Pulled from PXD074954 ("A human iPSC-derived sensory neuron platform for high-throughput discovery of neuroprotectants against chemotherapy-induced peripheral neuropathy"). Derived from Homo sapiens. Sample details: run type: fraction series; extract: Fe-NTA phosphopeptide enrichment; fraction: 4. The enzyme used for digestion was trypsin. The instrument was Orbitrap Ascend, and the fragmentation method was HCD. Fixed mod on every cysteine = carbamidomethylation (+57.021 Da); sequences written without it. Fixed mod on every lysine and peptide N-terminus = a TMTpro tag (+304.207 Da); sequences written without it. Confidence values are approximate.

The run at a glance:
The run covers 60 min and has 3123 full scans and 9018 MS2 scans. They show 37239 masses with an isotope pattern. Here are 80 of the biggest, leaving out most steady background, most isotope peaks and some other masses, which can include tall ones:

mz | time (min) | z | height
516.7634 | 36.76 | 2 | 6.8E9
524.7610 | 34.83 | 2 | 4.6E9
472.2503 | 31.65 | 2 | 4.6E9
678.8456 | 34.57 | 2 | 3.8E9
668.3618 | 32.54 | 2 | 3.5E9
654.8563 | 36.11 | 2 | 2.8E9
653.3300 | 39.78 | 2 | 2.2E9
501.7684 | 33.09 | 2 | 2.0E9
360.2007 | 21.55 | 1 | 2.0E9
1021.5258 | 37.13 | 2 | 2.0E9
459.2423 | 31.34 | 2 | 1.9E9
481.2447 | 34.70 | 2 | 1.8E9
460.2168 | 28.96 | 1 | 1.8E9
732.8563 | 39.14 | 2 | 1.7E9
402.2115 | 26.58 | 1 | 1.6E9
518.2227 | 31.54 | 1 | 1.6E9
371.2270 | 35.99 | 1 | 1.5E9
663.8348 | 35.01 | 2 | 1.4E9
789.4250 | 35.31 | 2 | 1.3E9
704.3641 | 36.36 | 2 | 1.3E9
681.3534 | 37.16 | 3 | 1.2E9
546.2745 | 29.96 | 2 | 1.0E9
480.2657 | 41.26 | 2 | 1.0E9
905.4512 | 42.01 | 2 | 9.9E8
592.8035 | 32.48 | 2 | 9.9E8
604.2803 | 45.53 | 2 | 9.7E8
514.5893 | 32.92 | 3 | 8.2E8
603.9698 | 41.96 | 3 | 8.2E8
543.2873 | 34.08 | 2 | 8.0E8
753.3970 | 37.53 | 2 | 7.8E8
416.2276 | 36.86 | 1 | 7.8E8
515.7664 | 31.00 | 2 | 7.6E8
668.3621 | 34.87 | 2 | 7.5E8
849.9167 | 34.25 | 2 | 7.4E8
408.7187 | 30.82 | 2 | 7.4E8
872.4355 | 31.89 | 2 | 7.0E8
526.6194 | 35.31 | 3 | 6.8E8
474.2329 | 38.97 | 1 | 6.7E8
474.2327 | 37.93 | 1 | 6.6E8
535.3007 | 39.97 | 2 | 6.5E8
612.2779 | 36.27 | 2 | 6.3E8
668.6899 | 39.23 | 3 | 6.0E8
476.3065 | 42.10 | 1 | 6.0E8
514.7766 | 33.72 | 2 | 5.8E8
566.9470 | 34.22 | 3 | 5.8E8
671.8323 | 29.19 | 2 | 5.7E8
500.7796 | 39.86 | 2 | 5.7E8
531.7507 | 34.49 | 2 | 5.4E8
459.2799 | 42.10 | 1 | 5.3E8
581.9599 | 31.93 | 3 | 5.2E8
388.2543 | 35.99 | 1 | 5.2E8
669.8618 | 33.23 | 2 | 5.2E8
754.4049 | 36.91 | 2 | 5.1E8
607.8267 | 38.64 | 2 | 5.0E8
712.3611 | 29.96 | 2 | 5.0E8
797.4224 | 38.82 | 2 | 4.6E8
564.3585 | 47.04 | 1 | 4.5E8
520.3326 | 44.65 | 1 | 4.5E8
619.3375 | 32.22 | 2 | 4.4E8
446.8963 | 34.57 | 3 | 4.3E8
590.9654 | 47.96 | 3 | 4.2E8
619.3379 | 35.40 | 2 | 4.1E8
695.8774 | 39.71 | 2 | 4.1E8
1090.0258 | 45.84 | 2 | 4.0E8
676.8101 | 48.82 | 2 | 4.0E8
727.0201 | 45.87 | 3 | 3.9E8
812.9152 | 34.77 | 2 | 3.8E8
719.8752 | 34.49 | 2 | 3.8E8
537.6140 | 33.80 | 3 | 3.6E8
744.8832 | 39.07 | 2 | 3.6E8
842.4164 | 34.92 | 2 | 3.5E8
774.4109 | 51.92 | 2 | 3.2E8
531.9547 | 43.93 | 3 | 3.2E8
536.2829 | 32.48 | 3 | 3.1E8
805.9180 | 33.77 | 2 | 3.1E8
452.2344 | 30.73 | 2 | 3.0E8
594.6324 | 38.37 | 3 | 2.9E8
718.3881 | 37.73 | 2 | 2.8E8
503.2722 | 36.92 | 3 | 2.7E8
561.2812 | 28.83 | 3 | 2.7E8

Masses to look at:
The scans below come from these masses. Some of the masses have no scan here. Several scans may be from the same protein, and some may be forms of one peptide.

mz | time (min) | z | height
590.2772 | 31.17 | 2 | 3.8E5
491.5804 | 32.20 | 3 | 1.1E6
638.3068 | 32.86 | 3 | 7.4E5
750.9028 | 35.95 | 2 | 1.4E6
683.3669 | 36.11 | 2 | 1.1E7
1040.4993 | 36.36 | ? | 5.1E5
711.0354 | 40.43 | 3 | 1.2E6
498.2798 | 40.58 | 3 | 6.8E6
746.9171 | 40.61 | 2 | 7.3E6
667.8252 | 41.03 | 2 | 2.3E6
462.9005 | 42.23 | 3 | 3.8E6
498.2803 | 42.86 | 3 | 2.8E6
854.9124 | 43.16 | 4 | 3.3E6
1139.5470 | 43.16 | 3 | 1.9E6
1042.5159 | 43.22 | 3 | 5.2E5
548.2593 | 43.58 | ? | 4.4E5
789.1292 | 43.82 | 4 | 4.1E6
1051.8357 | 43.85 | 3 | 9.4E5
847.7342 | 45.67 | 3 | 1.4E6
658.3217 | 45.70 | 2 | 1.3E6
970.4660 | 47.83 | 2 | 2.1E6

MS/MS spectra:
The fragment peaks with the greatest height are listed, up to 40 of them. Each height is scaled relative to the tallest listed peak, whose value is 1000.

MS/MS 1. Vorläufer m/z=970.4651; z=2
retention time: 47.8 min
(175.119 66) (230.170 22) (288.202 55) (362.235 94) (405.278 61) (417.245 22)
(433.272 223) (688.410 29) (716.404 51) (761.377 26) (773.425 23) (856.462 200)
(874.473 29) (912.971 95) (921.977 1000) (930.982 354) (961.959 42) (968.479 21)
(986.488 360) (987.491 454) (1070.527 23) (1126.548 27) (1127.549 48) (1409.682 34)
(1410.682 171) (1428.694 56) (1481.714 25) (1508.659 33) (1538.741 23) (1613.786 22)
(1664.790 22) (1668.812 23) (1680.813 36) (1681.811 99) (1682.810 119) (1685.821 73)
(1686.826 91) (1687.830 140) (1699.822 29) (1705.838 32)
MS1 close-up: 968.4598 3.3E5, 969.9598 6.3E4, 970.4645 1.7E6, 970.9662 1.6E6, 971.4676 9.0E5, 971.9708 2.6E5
Hits:
1. GAPWGT[+79.9663]PGASQEELR | 0.99
Assignments:
y1	175.119
y2	288.202
b1	362.235
a2	405.278
y3	417.245
b2	433.272
a4	688.410
b4	716.404
y6	761.377
b5	773.425
b6-H3PO4	856.462
parent-NH3(2+)	961.959
y9-H2O	968.479
y9	986.488
y11-H3PO4	1126.548
y13-H3PO4	1409.682

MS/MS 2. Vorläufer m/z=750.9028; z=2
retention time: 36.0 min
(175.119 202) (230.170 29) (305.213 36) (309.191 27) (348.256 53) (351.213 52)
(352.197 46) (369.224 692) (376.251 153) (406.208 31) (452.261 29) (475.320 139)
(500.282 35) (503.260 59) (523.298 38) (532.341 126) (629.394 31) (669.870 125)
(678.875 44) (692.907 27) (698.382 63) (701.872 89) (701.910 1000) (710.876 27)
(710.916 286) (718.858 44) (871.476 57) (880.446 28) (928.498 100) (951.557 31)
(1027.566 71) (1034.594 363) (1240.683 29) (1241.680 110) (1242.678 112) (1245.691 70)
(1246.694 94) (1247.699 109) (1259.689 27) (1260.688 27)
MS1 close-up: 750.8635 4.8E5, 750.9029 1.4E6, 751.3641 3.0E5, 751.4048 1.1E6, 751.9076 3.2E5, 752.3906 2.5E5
Hits:
1. AVGPPPQT[+79.9663]PPR | 0.90
Assignments:
y1	175.119
tag ion	305.213
a1	348.256
y3-H2O	351.213
y3-NH3	352.197
y3	369.224
b1	376.251
y4-H3PO4	452.261
b2	475.320
b3	532.341
b4	629.394
parent-H3PO4(2+)	701.910
y8-H3PO4	871.476
y9-H3PO4	928.498
b7	951.557
y10-H3PO4	1027.566
b8-H3PO4	1034.594

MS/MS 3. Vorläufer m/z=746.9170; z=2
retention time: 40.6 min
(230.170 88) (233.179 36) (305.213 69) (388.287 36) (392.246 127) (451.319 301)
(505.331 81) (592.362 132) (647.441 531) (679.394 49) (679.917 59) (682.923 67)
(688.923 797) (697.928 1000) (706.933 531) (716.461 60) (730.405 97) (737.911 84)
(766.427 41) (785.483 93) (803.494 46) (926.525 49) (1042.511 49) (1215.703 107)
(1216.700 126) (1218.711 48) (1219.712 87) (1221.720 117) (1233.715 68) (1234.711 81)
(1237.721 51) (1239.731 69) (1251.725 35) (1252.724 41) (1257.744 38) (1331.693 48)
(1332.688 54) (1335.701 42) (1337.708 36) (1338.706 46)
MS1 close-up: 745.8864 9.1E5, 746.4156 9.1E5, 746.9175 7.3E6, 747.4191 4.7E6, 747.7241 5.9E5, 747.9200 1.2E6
Hits:
1. SLSSS[+79.9663]PVK | 0.98
Assignments:
tag ion	305.213
b1	392.246
y1	451.319
b2	505.331
b3	592.362
y3	647.441
b4	679.394
parent-H3PO4(2+)	697.928
y4-H3PO4	716.461
parent-H2O(2+)	737.911
y5-H3PO4	803.494
b7	1042.511

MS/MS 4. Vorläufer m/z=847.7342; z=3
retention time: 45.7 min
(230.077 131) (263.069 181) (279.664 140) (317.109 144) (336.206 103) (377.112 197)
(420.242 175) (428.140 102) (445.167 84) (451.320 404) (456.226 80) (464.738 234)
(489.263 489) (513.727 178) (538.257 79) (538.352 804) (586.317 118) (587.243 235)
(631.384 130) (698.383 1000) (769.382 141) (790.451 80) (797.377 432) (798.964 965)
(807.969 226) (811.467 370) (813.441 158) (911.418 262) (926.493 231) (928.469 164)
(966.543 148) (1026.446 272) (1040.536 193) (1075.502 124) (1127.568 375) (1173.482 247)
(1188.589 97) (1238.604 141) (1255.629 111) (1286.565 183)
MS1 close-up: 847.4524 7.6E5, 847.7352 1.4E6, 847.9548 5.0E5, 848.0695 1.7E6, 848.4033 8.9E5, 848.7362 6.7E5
Hits:
1. DS[+79.9663]PLNDM[+15.9949]IQSNDLCSK | 0.99
Assignments:
internal ND	230.077
internal DM[+15.9949]	263.069
internal SND	317.109
internal NDM[+15.9949]	377.112
b1	420.242
internal QSND	445.167
y1	451.320
b2-H3PO4	489.263
y2	538.352
b3-H3PO4	586.317
b2	587.243
y3	698.383
a4	769.382
b4	797.377
y4	811.467
b5-H3PO4	813.441
b5	911.418
y5	926.493
b6-H3PO4	928.469
b6	1026.446
y6	1040.536
b7-H3PO4	1075.502
y7	1127.568
b7	1173.482
b8-H3PO4	1188.589
y8-NH3	1238.604
y8	1255.629
b8	1286.565

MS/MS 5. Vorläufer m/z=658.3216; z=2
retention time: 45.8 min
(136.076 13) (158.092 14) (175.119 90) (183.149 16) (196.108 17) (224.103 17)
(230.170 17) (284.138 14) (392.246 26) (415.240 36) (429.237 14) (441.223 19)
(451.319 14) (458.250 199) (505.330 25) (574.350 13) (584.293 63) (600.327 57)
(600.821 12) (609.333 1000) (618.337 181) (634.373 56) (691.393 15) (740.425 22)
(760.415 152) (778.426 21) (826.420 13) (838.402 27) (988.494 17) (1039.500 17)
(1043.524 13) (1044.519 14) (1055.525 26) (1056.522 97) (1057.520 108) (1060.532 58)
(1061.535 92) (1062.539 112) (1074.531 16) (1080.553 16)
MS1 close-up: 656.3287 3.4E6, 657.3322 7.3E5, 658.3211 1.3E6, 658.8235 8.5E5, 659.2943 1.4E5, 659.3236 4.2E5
Hits:
1. SLEGS[+79.9663]PWR | 0.99
Assignments:
y1-NH3	158.092
y1	175.119
internal PW	284.138
b1	392.246
y3-NH3	441.223
y3	458.250
b2	505.330
y5-H3PO4	584.293
parent-H3PO4(2+)	609.333
b3	634.373
b4	691.393
b5-H3PO4	760.415
y7-H3PO4	826.420

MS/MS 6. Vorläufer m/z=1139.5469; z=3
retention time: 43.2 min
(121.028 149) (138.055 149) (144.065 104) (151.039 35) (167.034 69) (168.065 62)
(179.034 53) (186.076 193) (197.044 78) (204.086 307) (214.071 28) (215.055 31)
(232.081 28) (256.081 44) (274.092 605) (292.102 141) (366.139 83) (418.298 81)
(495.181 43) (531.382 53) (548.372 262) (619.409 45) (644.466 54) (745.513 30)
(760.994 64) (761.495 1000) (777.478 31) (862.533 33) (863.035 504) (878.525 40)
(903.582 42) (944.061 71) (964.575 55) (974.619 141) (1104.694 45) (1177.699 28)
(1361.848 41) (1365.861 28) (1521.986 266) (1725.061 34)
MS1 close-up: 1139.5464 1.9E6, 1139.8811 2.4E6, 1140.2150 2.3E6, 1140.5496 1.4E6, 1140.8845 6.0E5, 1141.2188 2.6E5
Hits:
1. ILLTSAAPK, carrying O-linked sugar of composition HexNAc2Hex2NeuAc4 (+1894.646 Da) at an undetermined site | 0.90
Assignments:
ox HexNAc fragment	138.055
ox HexNAc fragment	144.065
ox HexNAc-2H2O	168.065
ox HexNAc-H2O	186.076
ox HexNAc	204.086
ox NeuAc-H2O	274.092
ox NeuAc	292.102
ox HexHexNAc	366.139
b1	418.298
b2	531.382
y2	548.372
y3	619.409
b3	644.466
b4	745.513
Y0(2+)	761.495
y5	777.478
Y1(2+)	863.035
y6	878.525
b6	903.582
b7	974.619
y8	1104.694
Y0	1521.986
Y1	1725.061

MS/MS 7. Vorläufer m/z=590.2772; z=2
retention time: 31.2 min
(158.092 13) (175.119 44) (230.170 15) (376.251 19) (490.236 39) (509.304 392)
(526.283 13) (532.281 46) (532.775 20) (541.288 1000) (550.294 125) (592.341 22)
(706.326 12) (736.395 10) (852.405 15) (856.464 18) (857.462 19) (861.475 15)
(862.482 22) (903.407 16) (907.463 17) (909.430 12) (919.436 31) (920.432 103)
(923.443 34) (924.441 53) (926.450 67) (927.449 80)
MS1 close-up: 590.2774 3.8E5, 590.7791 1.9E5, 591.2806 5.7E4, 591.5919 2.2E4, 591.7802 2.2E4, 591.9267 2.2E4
Hits:
1. AFS[+79.9663]GSGNR | 0.95
Assignments:
y1-NH3	158.092
y1	175.119
b1	376.251
y5	490.236
parent-H3PO4(2+)	541.288
b3-H3PO4	592.341
y7-H3PO4	706.326
b5-H3PO4	736.395
b7-H3PO4	907.463

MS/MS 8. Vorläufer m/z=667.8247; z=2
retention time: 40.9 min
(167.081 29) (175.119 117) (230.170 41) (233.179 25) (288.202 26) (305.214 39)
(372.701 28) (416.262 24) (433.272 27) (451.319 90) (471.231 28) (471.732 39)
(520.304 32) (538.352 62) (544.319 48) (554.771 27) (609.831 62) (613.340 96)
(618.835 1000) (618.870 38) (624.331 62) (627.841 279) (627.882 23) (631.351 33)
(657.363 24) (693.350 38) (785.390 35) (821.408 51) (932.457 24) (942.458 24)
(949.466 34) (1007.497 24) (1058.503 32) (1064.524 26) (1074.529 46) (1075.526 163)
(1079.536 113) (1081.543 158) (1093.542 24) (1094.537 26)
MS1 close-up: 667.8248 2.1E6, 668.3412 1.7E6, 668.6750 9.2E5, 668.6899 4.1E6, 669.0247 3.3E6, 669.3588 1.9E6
Hits:
1. FGDS[+79.9663]QQLR | 0.99
Assignments:
y1	175.119
y2	288.202
tag ion	305.214
y3	416.262
y4	544.319
y5-H3PO4	613.340
parent-H3PO4(2+)	618.835
b3	624.331
b4-H3PO4	693.350
y7-H3PO4	785.390
b5-H3PO4	821.408
b6-H3PO4	949.466

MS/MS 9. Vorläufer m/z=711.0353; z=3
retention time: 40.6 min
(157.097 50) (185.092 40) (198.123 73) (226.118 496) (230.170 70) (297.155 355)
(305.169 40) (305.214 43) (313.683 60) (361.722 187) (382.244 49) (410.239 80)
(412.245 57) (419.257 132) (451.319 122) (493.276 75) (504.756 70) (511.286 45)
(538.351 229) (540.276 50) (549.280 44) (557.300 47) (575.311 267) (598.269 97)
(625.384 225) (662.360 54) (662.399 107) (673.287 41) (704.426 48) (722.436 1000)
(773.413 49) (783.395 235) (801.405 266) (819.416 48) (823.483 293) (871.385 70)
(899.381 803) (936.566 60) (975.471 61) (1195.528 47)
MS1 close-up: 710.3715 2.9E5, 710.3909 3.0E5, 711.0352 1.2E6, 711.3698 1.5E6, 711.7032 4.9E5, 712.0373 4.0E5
Hits:
1. NSS[+79.9663]PEPQALTPSSK | 0.75
2. NS[+79.9663]SPEPQALTPSSK | 0.20
Assignments, taking the likeliest candidate:
internal PS-CO	157.097
internal PS	185.092
internal PQ-CO	198.123
internal PQ	226.118
internal PQA	297.155
tag ion	305.214
y4(2+)	361.722
internal PQAL	410.239
y5(2+)	412.245
b1	419.257
y1	451.319
internal PQALT	511.286
y2	538.351
b3-H3PO4	575.311
y3	625.384
b3	673.287
y4-H2O	704.426
y4	722.436
b5-H3PO4	801.405
y5	823.483
a5	871.385
b5	899.381
y6	936.566
b8	1195.528

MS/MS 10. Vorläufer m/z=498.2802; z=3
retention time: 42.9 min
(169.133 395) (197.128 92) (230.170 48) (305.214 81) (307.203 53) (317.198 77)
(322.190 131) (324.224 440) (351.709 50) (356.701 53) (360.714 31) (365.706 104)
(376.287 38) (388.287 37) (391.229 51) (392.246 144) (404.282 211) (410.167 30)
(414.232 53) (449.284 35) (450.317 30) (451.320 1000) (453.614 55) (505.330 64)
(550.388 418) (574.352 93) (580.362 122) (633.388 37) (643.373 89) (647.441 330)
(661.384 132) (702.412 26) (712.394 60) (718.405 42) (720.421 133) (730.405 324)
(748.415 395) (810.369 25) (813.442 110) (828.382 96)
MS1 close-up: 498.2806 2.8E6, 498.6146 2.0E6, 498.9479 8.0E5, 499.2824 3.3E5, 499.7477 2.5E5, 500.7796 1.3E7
The same neutral mass as scan 3, at another charge, but 2 min later. A modification may sit on another residue here, which would move the fragments between the two sites. The peaks in common include that scan's b1, b2, y1 and y3.
Hits:
1. SLS[+79.9663]SSPVK | 0.70
2. SLSSS[+79.9663]PVK | 0.15
3. SLSS[+79.9663]SPVK | 0.15
Assignments, taking the likeliest candidate:
internal PV-CO	169.133
internal PV	197.128
tag ion	305.214
y3(2+)	324.224
b1	392.246
y1	451.320
b2	505.330
y2	550.388
b3-H3PO4	574.352
y3	647.441
b4-H3PO4	661.384
b5-H3PO4	748.415
b5-H2O	828.382

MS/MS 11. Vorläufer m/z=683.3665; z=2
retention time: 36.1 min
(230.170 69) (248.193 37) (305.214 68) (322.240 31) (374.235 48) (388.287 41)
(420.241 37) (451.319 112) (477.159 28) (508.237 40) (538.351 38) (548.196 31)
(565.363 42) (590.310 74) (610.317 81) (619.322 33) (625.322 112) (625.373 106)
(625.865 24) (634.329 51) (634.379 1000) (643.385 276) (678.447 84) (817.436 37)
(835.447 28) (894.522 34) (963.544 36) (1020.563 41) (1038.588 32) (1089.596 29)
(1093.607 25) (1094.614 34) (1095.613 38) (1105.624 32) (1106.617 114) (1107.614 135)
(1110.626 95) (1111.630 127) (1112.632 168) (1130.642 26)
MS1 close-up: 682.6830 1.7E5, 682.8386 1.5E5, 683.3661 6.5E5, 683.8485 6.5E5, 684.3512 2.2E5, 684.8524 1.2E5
Hits:
1. DS[+79.9663]TLGGK | 0.55
2. DST[+79.9663]LGGK | 0.40
Assignments, taking the likeliest candidate:
tag ion	305.214
b1	420.241
y1	451.319
y3	565.363
b3-H3PO4	590.310
parent-H3PO4(2+)	634.379
y4	678.447
b6-H3PO4	817.436

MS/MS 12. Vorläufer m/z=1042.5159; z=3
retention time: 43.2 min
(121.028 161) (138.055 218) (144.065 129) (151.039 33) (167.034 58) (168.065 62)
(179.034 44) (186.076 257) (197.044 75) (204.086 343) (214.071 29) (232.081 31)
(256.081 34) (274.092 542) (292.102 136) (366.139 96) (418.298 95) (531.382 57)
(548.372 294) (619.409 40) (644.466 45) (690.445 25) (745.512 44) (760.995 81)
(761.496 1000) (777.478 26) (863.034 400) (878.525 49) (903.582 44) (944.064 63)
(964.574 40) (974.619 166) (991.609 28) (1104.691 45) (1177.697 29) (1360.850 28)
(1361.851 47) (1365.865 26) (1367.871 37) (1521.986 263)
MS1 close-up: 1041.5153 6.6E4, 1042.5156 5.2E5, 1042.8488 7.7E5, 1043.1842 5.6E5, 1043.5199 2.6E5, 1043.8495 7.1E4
Hits:
1. ILLTSAAPK with O-linked sugar of composition HexNAc2Hex2NeuAc3 (+1603.551 Da); the site is not settled | 0.90
Assignments:
ox HexNAc fragment	138.055
ox HexNAc fragment	144.065
ox HexNAc-2H2O	168.065
ox HexNAc-H2O	186.076
ox HexNAc	204.086
ox NeuAc-H2O	274.092
ox NeuAc	292.102
ox HexHexNAc	366.139
b1	418.298
b2	531.382
y2	548.372
y3	619.409
b3	644.466
y4	690.445
b4	745.512
Y0(2+)	761.496
y5	777.478
Y1(2+)	863.034
y6	878.525
b6	903.582
b7	974.619
y7	991.609
y8	1104.691
Y0	1521.986

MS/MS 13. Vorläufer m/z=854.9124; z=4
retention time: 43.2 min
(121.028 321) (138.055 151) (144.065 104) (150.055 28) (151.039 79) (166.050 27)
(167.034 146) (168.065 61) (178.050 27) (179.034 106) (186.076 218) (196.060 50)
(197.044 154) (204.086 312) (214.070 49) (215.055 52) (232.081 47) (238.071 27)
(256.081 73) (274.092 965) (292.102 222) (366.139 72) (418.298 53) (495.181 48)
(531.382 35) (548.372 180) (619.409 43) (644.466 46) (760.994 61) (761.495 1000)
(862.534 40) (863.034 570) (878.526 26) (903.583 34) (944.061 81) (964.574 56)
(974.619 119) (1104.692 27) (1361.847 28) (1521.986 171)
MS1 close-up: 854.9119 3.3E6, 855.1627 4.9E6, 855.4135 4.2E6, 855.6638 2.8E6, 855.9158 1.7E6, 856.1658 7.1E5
Hits:
1. ILLTSAAPK and O-linked sugar of composition HexNAc2Hex2NeuAc4 (+1894.646 Da), position not fixed by the fragments | 0.90
Assignments:
ox HexNAc fragment	138.055
ox HexNAc fragment	144.065
ox HexNAc-2H2O	168.065
ox HexNAc-H2O	186.076
ox HexNAc	204.086
ox NeuAc-H2O	274.092
ox NeuAc	292.102
ox HexHexNAc	366.139
b1	418.298
b2	531.382
y2	548.372
y3	619.409
b3	644.466
Y0(2+)	761.495
Y1(2+)	863.034
y6	878.526
b6	903.583
b7	974.619
y8	1104.692
Y0	1521.986

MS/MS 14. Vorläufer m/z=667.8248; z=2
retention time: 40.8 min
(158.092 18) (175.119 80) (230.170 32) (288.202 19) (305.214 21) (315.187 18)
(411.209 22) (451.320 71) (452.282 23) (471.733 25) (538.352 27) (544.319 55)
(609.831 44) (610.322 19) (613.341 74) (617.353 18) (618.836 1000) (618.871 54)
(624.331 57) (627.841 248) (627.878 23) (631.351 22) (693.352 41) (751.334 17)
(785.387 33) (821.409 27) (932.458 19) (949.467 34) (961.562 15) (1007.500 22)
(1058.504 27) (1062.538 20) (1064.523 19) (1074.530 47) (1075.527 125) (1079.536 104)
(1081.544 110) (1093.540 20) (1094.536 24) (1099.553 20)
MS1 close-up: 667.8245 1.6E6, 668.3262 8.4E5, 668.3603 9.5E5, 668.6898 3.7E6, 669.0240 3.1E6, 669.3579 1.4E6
Same precursor as scan 8 and at about the same time. The peaks in common include that scan's b3, y1, y2 and y4.
Hits:
1. FGDS[+79.9663]QQLR | 0.99
Assignments:
y1-NH3	158.092
y1	175.119
y2	288.202
tag ion	305.214
b1	452.282
y4	544.319
y5-H3PO4	613.341
parent-H3PO4(2+)	618.836
b3	624.331
b4-H3PO4	693.352
y7-H3PO4	785.387
b5-H3PO4	821.409
b6-H3PO4	949.467

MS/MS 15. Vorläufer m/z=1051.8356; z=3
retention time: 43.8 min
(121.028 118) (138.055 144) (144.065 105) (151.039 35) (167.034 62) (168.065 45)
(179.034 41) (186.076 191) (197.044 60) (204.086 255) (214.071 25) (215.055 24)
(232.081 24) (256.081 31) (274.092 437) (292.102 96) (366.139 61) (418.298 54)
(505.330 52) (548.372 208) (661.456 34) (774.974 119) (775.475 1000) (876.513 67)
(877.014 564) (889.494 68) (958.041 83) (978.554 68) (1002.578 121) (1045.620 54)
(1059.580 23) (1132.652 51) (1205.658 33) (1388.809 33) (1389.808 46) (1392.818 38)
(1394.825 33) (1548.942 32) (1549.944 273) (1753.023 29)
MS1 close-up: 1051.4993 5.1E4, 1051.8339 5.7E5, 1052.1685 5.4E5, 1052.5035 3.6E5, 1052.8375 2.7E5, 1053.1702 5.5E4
Hits:
1. LSPASELPK plus O-linked sugar of composition HexNAc2Hex2NeuAc3 (+1603.551 Da), site not determined | 0.90
Assignments:
ox HexNAc fragment	138.055
ox HexNAc fragment	144.065
ox HexNAc-2H2O	168.065
ox HexNAc-H2O	186.076
ox HexNAc	204.086
ox NeuAc-H2O	274.092
ox NeuAc	292.102
ox HexHexNAc	366.139
b1	418.298
b2	505.330
y2	548.372
y3	661.456
Y0(2+)	775.475
Y1(2+)	877.014
b6	889.494
b7	1002.578
y7	1045.620
y8	1132.652
Y0	1549.944
Y1	1753.023

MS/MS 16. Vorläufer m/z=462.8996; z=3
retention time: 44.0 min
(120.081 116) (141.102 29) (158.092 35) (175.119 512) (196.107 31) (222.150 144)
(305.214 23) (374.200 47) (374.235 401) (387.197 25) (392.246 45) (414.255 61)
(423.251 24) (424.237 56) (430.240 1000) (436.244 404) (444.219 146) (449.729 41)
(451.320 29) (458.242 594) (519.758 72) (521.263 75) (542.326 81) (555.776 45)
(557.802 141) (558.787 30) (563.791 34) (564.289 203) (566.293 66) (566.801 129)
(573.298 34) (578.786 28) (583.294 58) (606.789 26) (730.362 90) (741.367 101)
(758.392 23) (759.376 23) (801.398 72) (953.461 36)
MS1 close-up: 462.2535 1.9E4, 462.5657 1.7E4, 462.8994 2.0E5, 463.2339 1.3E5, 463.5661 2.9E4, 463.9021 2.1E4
Hits:
1. S[+79.9663]PAFRGPDR | 0.99
Assignments:
imm. F	120.081
y1-NH3	158.092
y1	175.119
tag ion	305.214
y6(2+)	374.200
y3	387.197
b5-H3PO4(2+)	423.251
parent-H3PO4(3+)	430.240
y4	444.219
y8-NH3(2+)	449.729
y8(2+)	458.242
b3-H3PO4	542.326
b8-H3PO4(2+)	557.802
y5-NH3	583.294
b8(2+)	606.789
y6-NH3	730.362
y7-NH3	801.398

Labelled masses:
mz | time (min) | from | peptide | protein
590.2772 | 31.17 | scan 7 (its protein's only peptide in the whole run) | AFS[+79.9663]GSGNR | UFD1 (rests on one peptide)
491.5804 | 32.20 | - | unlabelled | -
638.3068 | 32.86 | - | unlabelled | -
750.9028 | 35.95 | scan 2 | AVGPPPQT[+79.9663]PPR | SPEG
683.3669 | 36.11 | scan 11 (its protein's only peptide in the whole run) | DS[+79.9663]TLGGK (site uncertain) | NSDHL (rests on one peptide)
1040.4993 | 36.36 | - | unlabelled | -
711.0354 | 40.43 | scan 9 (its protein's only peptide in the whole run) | NSS[+79.9663]PEPQALTPSSK (site uncertain) | ZXDA (or a close relative) (rests on one peptide)
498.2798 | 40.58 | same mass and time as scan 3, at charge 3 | SLSSS[+79.9663]PVK | CDC42EP4
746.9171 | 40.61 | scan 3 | SLSSS[+79.9663]PVK | CDC42EP4
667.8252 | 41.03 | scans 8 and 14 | FGDS[+79.9663]QQLR | DST (or a close relative)
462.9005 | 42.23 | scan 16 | S[+79.9663]PAFRGPDR | CDC42EP4
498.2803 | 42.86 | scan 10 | SLS[+79.9663]SSPVK (site uncertain) | CDC42EP4
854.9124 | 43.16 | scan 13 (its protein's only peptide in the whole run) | ILLTSAAPK and O-linked sugar of composition HexNAc2Hex2NeuAc4 (+1894.646 Da), position not fixed by the fragments | SDC2 (rests on one peptide)
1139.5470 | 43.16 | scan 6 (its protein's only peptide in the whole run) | ILLTSAAPK plus O-linked sugar of composition HexNAc2Hex2NeuAc4 (+1894.646 Da), site not determined | SDC2 (rests on one peptide)
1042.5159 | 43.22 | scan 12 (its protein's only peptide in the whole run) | ILLTSAAPK and O-linked sugar of composition HexNAc2Hex2NeuAc3 (+1603.551 Da), position not fixed by the fragments | SDC2 (rests on one peptide)
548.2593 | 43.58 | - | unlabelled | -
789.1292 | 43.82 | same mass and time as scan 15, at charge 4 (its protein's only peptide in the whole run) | LSPASELPK, carrying O-linked sugar of composition HexNAc2Hex2NeuAc3 (+1603.551 Da) at an undetermined site | CSPG5 (rests on one peptide)
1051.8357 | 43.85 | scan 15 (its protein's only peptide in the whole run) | LSPASELPK with O-linked sugar of composition HexNAc2Hex2NeuAc3 (+1603.551 Da); the site is not settled | CSPG5 (rests on one peptide)
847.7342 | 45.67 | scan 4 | DS[+79.9663]PLNDM[+15.9949]IQSNDLCSK | DST
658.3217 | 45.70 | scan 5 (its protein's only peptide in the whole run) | SLEGS[+79.9663]PWR | ZSWIM9 (rests on one peptide)
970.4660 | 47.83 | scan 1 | GAPWGT[+79.9663]PGASQEELR | SPEG

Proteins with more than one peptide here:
- Scans 1 and 2: 2 peptides of Striated muscle preferentially expressed protein kinase (SPEG, Q15772). These scans cover residues 444-458 and 2837-2847 of its 3267 residues.
- Scans 3, 10 and 16: 2 peptides of Cdc42 effector protein 4 (CDC42EP4, Q9H3Q1). These scans cover residues 138-145 and 322-330 of its 356 residues.
- Scans 4, 8 and 14: 2 peptides of Dystonin (DST, Q03001). These scans cover residues 3024-3039 and 7313-7320 of its 7570 residues. 1 of the peptides could also come from a close relative.